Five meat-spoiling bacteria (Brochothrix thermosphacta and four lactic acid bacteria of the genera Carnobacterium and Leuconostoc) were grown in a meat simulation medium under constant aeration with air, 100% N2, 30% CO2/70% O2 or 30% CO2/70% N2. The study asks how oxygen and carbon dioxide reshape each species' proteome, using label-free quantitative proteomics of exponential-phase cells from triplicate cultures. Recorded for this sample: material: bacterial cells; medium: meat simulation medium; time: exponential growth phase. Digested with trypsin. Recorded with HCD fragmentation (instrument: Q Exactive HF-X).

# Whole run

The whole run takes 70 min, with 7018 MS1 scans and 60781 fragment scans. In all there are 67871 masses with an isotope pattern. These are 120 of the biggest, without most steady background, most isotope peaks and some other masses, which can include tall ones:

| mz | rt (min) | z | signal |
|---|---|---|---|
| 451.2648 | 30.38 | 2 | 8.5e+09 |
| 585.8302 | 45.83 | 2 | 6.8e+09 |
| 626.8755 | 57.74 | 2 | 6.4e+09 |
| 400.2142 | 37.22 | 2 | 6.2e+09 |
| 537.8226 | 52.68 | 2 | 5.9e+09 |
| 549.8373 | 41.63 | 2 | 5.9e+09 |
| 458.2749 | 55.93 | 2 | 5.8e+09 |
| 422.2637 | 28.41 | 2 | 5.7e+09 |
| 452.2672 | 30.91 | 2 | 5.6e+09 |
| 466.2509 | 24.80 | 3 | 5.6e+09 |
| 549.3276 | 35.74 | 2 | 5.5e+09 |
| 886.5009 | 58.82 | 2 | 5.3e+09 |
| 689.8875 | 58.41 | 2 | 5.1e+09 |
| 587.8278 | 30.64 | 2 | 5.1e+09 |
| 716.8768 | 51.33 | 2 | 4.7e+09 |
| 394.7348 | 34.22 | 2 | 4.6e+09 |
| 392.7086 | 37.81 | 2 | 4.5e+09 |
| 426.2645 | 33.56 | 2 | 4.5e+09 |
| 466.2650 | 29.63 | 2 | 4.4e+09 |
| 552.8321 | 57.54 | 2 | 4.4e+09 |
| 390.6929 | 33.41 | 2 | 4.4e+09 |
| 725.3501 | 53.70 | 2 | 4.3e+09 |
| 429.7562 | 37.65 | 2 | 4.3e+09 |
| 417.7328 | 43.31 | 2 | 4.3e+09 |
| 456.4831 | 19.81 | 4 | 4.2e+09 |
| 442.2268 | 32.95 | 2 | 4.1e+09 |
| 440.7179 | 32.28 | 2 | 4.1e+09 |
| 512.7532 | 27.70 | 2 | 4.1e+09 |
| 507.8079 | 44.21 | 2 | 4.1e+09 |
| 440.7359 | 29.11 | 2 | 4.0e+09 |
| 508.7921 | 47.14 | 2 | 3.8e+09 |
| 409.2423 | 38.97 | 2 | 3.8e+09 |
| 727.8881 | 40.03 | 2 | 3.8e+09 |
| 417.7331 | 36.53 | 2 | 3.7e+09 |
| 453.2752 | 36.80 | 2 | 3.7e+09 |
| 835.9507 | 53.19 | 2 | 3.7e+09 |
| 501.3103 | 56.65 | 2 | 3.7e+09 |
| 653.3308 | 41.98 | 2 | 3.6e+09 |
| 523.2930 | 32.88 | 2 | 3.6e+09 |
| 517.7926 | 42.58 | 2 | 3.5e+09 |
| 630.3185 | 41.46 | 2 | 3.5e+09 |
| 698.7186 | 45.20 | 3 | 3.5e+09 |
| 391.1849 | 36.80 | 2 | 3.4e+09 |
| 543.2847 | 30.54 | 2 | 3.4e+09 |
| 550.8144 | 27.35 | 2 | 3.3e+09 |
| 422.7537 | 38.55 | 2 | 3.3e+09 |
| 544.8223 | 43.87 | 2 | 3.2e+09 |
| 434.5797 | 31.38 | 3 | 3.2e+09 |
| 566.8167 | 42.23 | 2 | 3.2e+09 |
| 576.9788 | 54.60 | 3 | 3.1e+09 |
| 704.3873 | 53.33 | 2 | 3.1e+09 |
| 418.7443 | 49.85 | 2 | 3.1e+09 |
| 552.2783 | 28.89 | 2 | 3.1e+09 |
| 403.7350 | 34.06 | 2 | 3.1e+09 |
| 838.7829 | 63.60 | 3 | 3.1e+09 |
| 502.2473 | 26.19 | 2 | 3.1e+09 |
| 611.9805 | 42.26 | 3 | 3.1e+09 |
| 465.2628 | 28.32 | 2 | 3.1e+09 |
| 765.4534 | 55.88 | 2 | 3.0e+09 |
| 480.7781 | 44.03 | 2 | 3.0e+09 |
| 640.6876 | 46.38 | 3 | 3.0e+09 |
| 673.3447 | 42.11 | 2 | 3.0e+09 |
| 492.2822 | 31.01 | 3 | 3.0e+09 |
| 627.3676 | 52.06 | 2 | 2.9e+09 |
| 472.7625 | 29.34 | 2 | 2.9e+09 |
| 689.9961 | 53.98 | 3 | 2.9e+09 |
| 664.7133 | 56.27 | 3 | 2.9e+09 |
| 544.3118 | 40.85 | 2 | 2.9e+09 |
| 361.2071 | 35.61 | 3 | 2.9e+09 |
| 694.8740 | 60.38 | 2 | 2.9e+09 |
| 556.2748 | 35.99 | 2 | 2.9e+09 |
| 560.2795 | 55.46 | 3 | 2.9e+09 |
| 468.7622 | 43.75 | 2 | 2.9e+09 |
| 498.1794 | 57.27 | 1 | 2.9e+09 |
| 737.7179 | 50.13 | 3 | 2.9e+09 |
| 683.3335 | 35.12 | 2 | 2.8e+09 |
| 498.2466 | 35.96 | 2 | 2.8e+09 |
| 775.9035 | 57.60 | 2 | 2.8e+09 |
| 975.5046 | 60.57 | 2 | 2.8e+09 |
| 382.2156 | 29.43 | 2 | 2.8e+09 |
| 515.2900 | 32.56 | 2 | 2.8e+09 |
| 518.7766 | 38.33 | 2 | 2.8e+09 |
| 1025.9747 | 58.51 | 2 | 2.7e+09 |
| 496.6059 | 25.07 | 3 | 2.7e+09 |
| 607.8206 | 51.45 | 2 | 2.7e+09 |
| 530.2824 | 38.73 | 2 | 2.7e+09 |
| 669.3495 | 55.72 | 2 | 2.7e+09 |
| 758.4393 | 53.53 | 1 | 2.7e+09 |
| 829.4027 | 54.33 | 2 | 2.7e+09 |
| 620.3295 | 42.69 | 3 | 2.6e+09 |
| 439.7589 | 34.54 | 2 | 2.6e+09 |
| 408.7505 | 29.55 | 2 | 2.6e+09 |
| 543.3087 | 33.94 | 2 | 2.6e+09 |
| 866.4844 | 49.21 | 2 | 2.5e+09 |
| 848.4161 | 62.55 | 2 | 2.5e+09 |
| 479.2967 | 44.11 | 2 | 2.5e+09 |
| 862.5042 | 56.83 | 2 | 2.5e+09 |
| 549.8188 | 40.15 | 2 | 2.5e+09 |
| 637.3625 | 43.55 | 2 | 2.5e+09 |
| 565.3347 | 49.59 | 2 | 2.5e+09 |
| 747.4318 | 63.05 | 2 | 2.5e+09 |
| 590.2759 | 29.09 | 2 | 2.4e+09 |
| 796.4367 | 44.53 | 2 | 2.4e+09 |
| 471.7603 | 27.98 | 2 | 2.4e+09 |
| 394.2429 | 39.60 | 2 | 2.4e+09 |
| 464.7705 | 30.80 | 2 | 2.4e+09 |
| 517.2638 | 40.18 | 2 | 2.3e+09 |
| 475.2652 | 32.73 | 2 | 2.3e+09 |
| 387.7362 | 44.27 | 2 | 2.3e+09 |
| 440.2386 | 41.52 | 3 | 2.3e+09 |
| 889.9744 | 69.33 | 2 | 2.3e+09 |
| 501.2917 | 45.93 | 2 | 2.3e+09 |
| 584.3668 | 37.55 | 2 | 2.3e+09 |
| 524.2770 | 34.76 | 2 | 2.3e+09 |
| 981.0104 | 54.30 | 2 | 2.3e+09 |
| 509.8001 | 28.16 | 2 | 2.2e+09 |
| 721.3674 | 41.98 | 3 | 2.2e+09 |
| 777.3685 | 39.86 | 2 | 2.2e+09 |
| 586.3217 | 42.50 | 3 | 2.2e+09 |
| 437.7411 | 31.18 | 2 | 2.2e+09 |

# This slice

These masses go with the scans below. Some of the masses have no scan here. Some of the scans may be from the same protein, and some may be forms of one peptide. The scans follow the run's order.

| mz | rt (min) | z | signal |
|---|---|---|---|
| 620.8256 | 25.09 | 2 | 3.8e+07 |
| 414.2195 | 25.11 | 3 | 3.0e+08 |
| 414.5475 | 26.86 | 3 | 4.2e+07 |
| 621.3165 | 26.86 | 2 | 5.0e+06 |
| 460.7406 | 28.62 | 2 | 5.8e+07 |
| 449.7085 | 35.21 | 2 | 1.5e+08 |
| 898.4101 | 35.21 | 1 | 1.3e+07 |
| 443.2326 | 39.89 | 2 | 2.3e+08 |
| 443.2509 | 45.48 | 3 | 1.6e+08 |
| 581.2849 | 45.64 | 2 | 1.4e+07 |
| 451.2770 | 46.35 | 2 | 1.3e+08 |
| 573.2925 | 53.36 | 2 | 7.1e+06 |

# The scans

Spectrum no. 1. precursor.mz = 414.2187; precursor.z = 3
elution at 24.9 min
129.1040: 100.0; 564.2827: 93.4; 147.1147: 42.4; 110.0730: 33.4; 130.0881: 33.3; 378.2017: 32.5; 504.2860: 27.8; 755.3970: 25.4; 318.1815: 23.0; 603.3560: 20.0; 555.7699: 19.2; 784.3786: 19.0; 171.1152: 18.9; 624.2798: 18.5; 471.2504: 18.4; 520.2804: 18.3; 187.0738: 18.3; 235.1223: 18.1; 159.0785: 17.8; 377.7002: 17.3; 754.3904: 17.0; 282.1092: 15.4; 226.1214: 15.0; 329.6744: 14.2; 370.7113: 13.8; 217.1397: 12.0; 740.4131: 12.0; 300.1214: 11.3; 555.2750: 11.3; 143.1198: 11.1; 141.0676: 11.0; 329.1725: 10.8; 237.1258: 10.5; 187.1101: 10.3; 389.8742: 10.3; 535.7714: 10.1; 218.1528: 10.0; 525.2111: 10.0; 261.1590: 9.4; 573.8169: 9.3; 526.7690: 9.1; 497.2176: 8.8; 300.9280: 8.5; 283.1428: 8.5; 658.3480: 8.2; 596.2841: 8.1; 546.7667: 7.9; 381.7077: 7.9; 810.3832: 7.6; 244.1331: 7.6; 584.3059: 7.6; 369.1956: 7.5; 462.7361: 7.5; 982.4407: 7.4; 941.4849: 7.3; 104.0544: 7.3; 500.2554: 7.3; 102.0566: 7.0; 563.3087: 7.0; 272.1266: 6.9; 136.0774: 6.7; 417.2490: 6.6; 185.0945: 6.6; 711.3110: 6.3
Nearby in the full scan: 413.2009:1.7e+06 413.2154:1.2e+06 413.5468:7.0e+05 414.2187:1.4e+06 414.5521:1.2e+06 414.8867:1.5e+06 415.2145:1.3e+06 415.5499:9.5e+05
Matches:
1. IGESNHVSVGNK (prob. 0.99)
Source protein: Bacterial archaeo-eukaryotic release factor family 6 domain-containing protein (KIJ12_08685, A0A9Q3SZV1)
Annotated peaks:
m/z 147.1147: y1
m/z 261.1590: y2
m/z 318.1815: y3
m/z 417.2490: y4
m/z 504.2860: y5
m/z 603.3560: y6
m/z 740.4131: y7
m/z 370.7113: y7²⁺
m/z 941.4849: y9
m/z 471.2504: y9²⁺
m/z 535.7714: y10²⁺
m/z 564.2827: y11²⁺
m/z 171.1152: b2
m/z 129.1040: y1-H2O
m/z 130.0881: y1-NH3
m/z 244.1331: y2-NH3
m/z 462.7361: y9-NH3²⁺
m/z 526.7690: y10-H2O²⁺
m/z 555.2750: y11-H2O²⁺
m/z 555.7699: y11-NH3²⁺
m/z 143.1198: a2
m/z 159.0785: internal GE-CO
m/z 187.0738: internal GE
m/z 187.1101: internal VS
m/z 102.0566: imm(E)
m/z 110.0730: imm(H)

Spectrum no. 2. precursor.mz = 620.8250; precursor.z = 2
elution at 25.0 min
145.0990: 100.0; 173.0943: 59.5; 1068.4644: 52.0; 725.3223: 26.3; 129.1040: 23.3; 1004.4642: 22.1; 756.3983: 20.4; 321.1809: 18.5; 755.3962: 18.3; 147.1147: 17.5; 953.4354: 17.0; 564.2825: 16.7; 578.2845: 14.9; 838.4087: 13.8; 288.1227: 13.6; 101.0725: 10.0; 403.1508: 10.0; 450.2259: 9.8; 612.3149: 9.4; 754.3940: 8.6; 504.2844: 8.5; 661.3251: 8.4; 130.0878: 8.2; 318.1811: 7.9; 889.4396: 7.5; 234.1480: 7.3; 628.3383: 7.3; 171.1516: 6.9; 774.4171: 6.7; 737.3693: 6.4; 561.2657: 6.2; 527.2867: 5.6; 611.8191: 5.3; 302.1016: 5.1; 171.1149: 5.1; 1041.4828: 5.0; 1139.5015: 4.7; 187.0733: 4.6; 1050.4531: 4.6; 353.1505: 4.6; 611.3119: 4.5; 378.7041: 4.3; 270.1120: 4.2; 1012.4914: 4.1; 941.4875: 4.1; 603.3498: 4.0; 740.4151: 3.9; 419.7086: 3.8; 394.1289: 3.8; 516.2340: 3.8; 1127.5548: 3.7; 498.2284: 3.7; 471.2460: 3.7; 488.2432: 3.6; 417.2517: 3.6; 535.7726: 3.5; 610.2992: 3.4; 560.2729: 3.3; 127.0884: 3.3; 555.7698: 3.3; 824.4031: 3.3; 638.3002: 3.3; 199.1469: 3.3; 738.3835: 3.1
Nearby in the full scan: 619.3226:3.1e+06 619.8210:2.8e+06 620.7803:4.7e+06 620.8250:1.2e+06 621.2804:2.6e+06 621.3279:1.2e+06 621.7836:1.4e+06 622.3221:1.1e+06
The same neutral mass as scan 1, at another charge and at about the same time. The peaks in common include scan 1's y4, y5, y6, y7, y9, y9²⁺, y10²⁺ and y11²⁺.
Matches:
1. IGESNHVSVGNK (prob. 0.99)
Source protein: Bacterial archaeo-eukaryotic release factor family 6 domain-containing protein (KIJ12_08685, A0A9Q3SZV1)
Annotated peaks:
m/z 147.1147: y1
m/z 318.1811: y3
m/z 417.2517: y4
m/z 504.2844: y5
m/z 603.3498: y6
m/z 740.4151: y7
m/z 941.4875: y9
m/z 471.2460: y9²⁺
m/z 535.7726: y10²⁺
m/z 1127.5548: y11
m/z 564.2825: y11²⁺
m/z 171.1149: b2
m/z 638.3002: b6
m/z 737.3693: b7
m/z 824.4031: b8
m/z 129.1040: y1-H2O
m/z 130.0878: y1-NH3
m/z 555.7698: y11-NH3²⁺
m/z 610.2992: a6
m/z 611.8191: p-H2O²⁺
m/z 612.3149: p-NH3²⁺
Probable co-eluting peptide: TADDLM(+15.99)QESSK (2+, m/z 620.78): b2 173.0943, y2 234.1480, b3 288.1227, y3 321.1809, b4 403.1508, y4 450.2259, b5 516.2340, y5 578.2845, y6 725.3223, y7 838.4087, y8 953.4354, y9 1068.4644, y10 1139.5015

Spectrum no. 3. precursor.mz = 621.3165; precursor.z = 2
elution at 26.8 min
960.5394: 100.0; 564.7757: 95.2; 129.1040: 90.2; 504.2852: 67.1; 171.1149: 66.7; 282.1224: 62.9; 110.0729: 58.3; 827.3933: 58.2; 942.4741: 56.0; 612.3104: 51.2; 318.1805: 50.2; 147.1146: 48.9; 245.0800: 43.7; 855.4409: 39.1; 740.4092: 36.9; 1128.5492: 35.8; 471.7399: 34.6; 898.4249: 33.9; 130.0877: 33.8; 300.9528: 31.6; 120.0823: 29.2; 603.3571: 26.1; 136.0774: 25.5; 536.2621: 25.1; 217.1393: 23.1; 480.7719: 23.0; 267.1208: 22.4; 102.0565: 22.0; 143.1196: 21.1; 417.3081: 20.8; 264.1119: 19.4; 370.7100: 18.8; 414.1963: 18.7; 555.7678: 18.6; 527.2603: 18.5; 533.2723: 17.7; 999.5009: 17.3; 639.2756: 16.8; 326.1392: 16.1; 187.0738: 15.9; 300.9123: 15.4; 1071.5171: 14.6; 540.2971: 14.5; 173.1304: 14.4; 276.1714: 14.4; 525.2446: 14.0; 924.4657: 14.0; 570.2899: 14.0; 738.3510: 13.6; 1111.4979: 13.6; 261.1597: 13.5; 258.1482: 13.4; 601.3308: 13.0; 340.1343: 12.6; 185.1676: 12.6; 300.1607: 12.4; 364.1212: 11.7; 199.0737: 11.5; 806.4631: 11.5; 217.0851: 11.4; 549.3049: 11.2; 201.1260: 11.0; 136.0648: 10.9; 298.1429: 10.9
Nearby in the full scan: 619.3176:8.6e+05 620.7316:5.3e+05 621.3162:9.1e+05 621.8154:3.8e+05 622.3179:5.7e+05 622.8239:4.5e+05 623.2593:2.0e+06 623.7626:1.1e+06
Relative to scan 2, the neutral mass is about 0.98 Da heavier. The peaks in common include scan 2's b2, y1, y3, y5, y6 and y7. Moved by the same mass, divided by the ion's charge: scan 2's b6 to 639.2756, b7 to 738.3510, y9 to 942.4741, y9²⁺ to 471.7399, y10²⁺ to 536.2621.
Matches:
1. IGESN(+0.98)HVSVGNK (prob. 0.99)
Source protein: Bacterial archaeo-eukaryotic release factor family 6 domain-containing protein (KIJ12_08685, A0A9Q3SZV1)
Annotated peaks:
m/z 147.1146: y1
m/z 261.1597: y2
m/z 318.1805: y3
m/z 504.2852: y5
m/z 603.3571: y6
m/z 740.4092: y7
m/z 370.7100: y7²⁺
m/z 855.4409: y8
m/z 942.4741: y9
m/z 471.7399: y9²⁺
m/z 1071.5171: y10
m/z 536.2621: y10²⁺
m/z 1128.5492: y11
m/z 564.7757: y11²⁺
m/z 171.1149: b2
m/z 300.1607: b3
m/z 639.2756: b6
m/z 738.3510: b7
m/z 129.1040: y1-H2O
m/z 130.0877: y1-NH3
m/z 924.4657: y9-H2O
m/z 527.2603: y10-H2O²⁺
m/z 555.7678: y11-H2O²⁺
m/z 143.1196: a2
m/z 612.3104: p-H2O²⁺
m/z 187.0738: internal GE
m/z 199.0737: internal ES-H2O
m/z 217.0851: internal ES
m/z 102.0565: imm(E)
m/z 110.0729: imm(H)

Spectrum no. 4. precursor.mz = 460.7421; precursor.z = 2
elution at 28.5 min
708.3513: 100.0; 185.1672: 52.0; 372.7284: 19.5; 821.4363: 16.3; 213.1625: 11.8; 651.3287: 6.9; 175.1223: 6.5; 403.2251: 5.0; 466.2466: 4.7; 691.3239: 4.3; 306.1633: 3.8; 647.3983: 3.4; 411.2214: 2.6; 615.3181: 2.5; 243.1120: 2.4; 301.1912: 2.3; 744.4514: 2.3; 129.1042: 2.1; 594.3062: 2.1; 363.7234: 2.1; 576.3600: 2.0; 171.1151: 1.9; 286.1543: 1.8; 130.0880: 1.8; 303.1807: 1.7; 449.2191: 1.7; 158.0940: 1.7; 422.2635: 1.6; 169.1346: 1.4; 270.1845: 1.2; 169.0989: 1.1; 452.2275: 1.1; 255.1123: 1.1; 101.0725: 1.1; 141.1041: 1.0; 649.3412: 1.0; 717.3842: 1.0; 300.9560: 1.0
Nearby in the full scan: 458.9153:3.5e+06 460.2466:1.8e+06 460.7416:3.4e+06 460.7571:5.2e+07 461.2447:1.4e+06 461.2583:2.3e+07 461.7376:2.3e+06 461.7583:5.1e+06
Matches:
1. DRLTEMR (prob. 0.90)
Source protein: Bacterial archaeo-eukaryotic release factor family 6 domain-containing protein (KIJ12_08685, A0A9Q3SZV1)
Annotated peaks:
m/z 175.1223: y1
m/z 306.1633: y2
m/z 649.3412: y5
m/z 403.2251: y6²⁺
m/z 615.3181: b5
m/z 158.0940: y1-NH3
m/z 255.1123: b2-NH3
m/z 452.2275: p-NH3²⁺

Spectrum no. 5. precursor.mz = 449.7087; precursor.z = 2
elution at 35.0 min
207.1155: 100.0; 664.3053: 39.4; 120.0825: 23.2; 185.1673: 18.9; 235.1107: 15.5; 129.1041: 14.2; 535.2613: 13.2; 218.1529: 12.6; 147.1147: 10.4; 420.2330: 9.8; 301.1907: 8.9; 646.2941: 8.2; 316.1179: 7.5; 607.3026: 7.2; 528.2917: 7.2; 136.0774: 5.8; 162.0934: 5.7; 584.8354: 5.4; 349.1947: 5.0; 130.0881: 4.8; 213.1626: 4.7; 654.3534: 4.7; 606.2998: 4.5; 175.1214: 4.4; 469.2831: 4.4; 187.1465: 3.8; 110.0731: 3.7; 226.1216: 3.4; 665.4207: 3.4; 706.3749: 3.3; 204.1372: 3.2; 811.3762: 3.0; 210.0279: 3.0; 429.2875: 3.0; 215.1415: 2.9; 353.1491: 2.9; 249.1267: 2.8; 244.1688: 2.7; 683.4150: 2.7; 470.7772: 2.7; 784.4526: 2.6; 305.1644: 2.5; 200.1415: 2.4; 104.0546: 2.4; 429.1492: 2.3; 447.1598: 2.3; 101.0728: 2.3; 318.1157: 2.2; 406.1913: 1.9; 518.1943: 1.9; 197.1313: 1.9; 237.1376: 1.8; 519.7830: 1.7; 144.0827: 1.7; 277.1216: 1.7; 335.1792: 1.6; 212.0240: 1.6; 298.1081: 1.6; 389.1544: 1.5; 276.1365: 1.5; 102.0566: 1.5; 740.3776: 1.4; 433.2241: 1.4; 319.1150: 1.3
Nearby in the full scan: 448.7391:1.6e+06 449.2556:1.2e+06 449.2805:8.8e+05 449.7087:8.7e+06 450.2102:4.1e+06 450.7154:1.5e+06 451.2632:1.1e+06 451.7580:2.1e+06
Matches:
1. SFEDAMAK (prob. 0.99)
Source protein: Bacterial archaeo-eukaryotic release factor family 6 domain-containing protein (KIJ12_08685, A0A9Q3SZV1)
Annotated peaks:
m/z 147.1147: y1
m/z 218.1529: y2
m/z 349.1947: y3
m/z 420.2330: y4
m/z 535.2613: y5
m/z 664.3053: y6
m/z 811.3762: y7
m/z 406.1913: y7²⁺
m/z 235.1107: b2
m/z 129.1041: y1-H2O
m/z 130.0881: y1-NH3
m/z 200.1415: y2-H2O
m/z 646.2941: y6-H2O
m/z 207.1155: a2
m/z 249.1267: internal FE-CO
m/z 277.1216: internal FE
m/z 298.1081: internal EDA-H2O
m/z 316.1179: internal EDA
m/z 318.1157: internal DAM
m/z 389.1544: internal DAMA
m/z 447.1598: internal EDAM
m/z 102.0566: imm(E)
m/z 104.0546: imm(M)
m/z 120.0825: imm(F)

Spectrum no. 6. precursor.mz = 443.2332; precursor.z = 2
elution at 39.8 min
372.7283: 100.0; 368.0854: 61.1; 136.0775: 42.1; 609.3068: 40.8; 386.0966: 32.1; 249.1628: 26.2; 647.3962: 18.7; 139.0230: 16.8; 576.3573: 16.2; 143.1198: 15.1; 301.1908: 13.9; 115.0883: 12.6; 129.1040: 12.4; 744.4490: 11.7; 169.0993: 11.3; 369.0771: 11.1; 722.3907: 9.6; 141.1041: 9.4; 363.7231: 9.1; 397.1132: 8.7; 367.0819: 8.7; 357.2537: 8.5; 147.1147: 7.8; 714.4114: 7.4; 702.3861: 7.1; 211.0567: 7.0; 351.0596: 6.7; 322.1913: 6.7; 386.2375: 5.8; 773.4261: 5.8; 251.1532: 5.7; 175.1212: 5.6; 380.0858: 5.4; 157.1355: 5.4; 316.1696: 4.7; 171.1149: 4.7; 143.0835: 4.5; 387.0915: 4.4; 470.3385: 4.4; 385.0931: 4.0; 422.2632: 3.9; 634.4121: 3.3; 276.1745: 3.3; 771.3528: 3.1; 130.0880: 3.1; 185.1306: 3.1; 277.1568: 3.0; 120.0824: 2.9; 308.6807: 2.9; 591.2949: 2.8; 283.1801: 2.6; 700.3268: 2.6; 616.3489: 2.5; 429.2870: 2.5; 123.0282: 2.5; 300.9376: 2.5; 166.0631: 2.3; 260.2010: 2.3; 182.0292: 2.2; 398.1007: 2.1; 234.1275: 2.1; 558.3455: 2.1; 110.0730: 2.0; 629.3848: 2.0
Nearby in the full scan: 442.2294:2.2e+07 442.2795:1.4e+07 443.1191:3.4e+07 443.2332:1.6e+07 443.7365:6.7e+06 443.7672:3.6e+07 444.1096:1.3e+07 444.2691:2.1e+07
Matches:
1. YLGTEFR (prob. 0.95)
Source protein: Bacterial archaeo-eukaryotic release factor family 6 domain-containing protein (KIJ12_08685, A0A9Q3SZV1)
Annotated peaks:
m/z 175.1212: y1
m/z 322.1913: y2
m/z 609.3068: y5
m/z 722.3907: y6
m/z 277.1568: b2
m/z 591.2949: y5-H2O
m/z 316.1696: b3-H2O
m/z 249.1628: a2
m/z 120.0824: imm(F)
m/z 136.0775: imm(Y)

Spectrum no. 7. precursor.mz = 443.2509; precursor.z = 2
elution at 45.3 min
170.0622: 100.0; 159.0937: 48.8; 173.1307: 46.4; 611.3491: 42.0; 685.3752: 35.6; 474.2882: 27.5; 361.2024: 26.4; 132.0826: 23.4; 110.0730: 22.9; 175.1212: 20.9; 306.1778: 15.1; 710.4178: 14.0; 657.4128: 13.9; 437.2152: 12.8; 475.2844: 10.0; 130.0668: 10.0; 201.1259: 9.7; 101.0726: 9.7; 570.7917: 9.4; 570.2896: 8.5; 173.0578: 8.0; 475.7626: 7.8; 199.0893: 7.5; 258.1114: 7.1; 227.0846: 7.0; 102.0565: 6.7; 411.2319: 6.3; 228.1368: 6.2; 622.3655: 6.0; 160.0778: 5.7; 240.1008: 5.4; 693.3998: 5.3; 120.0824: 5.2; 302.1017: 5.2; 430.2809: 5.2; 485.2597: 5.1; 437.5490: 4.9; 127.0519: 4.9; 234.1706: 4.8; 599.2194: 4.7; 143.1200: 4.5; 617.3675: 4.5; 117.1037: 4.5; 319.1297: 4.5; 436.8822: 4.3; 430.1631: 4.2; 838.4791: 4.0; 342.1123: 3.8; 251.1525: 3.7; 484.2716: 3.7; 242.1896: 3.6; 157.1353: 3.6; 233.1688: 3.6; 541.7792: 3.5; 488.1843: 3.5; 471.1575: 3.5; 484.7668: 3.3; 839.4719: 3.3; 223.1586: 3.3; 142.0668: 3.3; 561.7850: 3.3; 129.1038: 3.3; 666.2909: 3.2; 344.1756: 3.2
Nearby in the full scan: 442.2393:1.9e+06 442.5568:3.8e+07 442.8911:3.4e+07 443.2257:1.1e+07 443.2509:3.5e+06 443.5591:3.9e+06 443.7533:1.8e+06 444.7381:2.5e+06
Matches: none found

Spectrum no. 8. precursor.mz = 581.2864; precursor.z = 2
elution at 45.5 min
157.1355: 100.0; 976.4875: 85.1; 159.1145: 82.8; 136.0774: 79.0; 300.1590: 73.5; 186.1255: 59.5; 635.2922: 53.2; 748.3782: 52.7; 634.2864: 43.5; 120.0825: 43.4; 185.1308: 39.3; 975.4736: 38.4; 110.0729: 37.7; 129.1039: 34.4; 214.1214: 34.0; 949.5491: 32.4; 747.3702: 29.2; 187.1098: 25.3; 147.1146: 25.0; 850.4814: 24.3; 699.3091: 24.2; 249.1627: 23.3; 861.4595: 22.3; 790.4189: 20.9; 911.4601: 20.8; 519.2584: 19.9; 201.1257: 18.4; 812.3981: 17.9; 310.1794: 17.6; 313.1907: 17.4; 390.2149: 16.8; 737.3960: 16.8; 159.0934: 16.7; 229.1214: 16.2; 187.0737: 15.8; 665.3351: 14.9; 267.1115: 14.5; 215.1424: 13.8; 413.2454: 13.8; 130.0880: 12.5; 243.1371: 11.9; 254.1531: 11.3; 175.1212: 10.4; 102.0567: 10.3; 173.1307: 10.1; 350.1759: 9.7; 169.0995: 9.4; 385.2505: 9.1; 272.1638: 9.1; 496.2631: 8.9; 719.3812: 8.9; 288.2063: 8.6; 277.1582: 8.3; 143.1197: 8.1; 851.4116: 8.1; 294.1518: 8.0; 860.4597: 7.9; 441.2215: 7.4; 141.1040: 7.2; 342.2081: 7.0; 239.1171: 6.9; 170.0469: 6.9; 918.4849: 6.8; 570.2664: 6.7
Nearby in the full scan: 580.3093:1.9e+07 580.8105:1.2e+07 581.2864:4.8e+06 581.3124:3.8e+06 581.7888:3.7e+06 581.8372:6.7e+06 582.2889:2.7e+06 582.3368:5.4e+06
Matches:
1. SVYLEEFM(+15.99)K (prob. 0.99)
Source protein: Bacterial archaeo-eukaryotic release factor family 6 domain-containing protein (KIJ12_08685, A0A9Q3SZV1)
Annotated peaks:
m/z 147.1146: y1
m/z 294.1518: y2
m/z 441.2215: y3
m/z 570.2664: y4
m/z 699.3091: y5
m/z 812.3981: y6
m/z 187.1098: b2
m/z 350.1759: b3
m/z 129.1039: y1-H2O
m/z 130.0880: y1-NH3
m/z 911.4601: y7-CH4SO
m/z 169.0995: b2-H2O
m/z 159.1145: a2
m/z 102.0567: imm(E)
m/z 120.0825: imm(F)
m/z 136.0774: imm(Y)
Probable co-eluting peptide: AIDLIDEAGSR (2+, m/z 580.31): y1 175.1212, b2 185.1308, b3 300.1590, y4 390.2149, b4 413.2454, y5 519.2584, y6 634.2864, y7 747.3702, y8 860.4597

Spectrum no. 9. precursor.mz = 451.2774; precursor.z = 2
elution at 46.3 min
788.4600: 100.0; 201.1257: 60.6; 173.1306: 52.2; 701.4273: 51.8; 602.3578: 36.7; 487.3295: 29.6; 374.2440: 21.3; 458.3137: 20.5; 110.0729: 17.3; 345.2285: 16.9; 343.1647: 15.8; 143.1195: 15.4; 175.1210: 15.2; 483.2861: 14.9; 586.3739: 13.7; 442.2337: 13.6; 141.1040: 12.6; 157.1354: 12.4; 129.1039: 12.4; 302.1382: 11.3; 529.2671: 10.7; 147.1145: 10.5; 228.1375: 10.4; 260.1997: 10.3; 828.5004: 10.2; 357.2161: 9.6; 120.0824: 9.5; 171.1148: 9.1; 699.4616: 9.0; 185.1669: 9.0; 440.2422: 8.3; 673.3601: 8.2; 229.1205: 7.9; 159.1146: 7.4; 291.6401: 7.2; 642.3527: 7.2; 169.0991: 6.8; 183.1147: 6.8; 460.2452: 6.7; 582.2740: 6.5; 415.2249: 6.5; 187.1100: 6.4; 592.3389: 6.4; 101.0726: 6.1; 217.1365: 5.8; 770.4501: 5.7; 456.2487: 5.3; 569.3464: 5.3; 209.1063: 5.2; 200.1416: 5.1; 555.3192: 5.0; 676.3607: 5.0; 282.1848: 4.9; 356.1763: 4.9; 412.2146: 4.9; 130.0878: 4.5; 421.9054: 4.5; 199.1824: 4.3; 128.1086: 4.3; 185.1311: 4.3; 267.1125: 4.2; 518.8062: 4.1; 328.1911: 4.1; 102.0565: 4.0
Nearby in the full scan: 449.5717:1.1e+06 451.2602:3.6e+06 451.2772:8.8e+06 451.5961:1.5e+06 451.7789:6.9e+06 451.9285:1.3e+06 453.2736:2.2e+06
Matches:
1. ISVDINIK (prob. 0.99)
Source protein: Bacterial archaeo-eukaryotic release factor family 6 domain-containing protein (KIJ12_08685, A0A9Q3SZV1)
Annotated peaks:
m/z 147.1145: y1
m/z 260.1997: y2
m/z 374.2440: y3
m/z 487.3295: y4
m/z 602.3578: y5
m/z 701.4273: y6
m/z 788.4600: y7
m/z 201.1257: b2
m/z 415.2249: b4
m/z 642.3527: b6
m/z 129.1039: y1-H2O
m/z 130.0878: y1-NH3
m/z 357.2161: y3-NH3
m/z 770.4501: y7-H2O
m/z 183.1147: b2-H2O
m/z 282.1848: b3-H2O
m/z 173.1306: a2
m/z 159.1146: internal SV-CO
m/z 187.1100: internal SV
m/z 200.1416: internal IN-CO
m/z 228.1375: internal IN
m/z 229.1205: internal DI
m/z 302.1382: internal SVD
m/z 328.1911: internal VDI
m/z 343.1647: internal DIN
m/z 442.2337: internal VDIN
m/z 456.2487: internal DINI
Probable co-eluting peptide: APFAHELQIAVR (3+, m/z 451.26): b2 169.0991, y1 175.1210, y3 345.2285, y4 458.3137, y5 586.3739, y6 699.4616, y7 828.5004

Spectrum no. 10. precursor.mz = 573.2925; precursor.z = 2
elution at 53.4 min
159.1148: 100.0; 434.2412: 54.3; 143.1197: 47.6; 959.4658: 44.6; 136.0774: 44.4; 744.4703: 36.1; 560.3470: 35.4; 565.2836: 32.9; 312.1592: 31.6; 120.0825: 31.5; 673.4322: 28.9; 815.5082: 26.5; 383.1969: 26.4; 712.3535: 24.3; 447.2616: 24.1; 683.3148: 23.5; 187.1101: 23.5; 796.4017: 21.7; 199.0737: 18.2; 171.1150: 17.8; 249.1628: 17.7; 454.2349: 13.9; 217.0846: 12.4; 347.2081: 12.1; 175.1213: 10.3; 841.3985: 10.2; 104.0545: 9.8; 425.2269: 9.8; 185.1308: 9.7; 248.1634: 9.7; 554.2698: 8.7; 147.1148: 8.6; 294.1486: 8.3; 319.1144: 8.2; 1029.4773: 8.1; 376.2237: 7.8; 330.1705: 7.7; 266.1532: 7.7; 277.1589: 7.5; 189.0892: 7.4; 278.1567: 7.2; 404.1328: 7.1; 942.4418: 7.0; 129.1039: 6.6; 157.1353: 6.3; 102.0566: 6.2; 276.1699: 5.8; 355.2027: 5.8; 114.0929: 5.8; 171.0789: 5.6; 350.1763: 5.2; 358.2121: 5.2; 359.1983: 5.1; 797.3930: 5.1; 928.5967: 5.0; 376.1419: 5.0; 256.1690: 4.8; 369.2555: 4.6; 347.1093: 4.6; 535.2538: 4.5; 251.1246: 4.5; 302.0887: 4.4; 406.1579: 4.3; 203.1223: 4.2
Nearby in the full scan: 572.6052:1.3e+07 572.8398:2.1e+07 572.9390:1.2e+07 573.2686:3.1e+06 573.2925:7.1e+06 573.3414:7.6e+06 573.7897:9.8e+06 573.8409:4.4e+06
Against scan 8, this peptide measures about 15.99 Da lighter. The peaks in common include scan 8's b2, b3 and y1. Shifted by that mass: that scan's y2 to 278.1567, y3 to 425.2269, y4 to 554.2698, y5 to 683.3148, y6 to 796.4017.
Matches:
1. SVYLEEFMK (prob. 0.90)
Source protein: Bacterial archaeo-eukaryotic release factor family 6 domain-containing protein (KIJ12_08685, A0A9Q3SZV1)
Annotated peaks:
m/z 147.1148: y1
m/z 278.1567: y2
m/z 425.2269: y3
m/z 554.2698: y4
m/z 683.3148: y5
m/z 796.4017: y6
m/z 959.4658: y7
m/z 187.1101: b2
m/z 350.1763: b3
m/z 129.1039: y1-H2O
m/z 942.4418: y7-NH3
m/z 159.1148: a2
m/z 102.0566: imm(E)
m/z 104.0545: imm(M)
m/z 120.0825: imm(F)
m/z 136.0774: imm(Y)
Probable co-eluting peptide: ESLAAILAQTK (2+, m/z 572.84): b2 217.0846, y2 248.1634, b3 330.1705, y3 376.2237, y4 447.2616, y5 560.3470, y6 673.4322, y7 744.4703, y8 815.5082, y9 928.5967

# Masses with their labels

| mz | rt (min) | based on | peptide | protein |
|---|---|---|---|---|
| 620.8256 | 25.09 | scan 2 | IGESNHVSVGNK | Bacterial archaeo-eukaryotic release factor family 6 domain-containing protein (A0A9Q3SZV1) |
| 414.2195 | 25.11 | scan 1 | IGESNHVSVGNK | Bacterial archaeo-eukaryotic release factor family 6 domain-containing protein (A0A9Q3SZV1) |
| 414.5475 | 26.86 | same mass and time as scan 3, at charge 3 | IGESN(+0.98)HVSVGNK | Bacterial archaeo-eukaryotic release factor family 6 domain-containing protein (A0A9Q3SZV1) |
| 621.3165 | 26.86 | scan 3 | IGESN(+0.98)HVSVGNK | Bacterial archaeo-eukaryotic release factor family 6 domain-containing protein (A0A9Q3SZV1) |
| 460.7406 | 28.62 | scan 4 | DRLTEMR | Bacterial archaeo-eukaryotic release factor family 6 domain-containing protein (A0A9Q3SZV1) |
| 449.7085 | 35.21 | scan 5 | SFEDAMAK | Bacterial archaeo-eukaryotic release factor family 6 domain-containing protein (A0A9Q3SZV1) |
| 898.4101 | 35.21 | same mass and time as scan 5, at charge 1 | SFEDAMAK | Bacterial archaeo-eukaryotic release factor family 6 domain-containing protein (A0A9Q3SZV1) |
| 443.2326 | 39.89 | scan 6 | YLGTEFR | Bacterial archaeo-eukaryotic release factor family 6 domain-containing protein (A0A9Q3SZV1) |
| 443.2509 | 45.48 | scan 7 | unknown | - |
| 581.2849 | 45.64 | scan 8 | SVYLEEFM(+15.99)K | Bacterial archaeo-eukaryotic release factor family 6 domain-containing protein (A0A9Q3SZV1) |
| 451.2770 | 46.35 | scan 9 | ISVDINIK | Bacterial archaeo-eukaryotic release factor family 6 domain-containing protein (A0A9Q3SZV1) |
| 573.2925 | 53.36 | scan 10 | SVYLEEFMK | Bacterial archaeo-eukaryotic release factor family 6 domain-containing protein (A0A9Q3SZV1) |

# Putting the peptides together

- Scans 1, 2, 3, 4, 5, 6, 8, 9 and 10: 6 peptides of Bacterial archaeo-eukaryotic release factor family 6 domain-containing protein (KIJ12_08685, A0A9Q3SZV1). These scans cover residues 3-11, 48-70 and 154-172 of its 262 residues.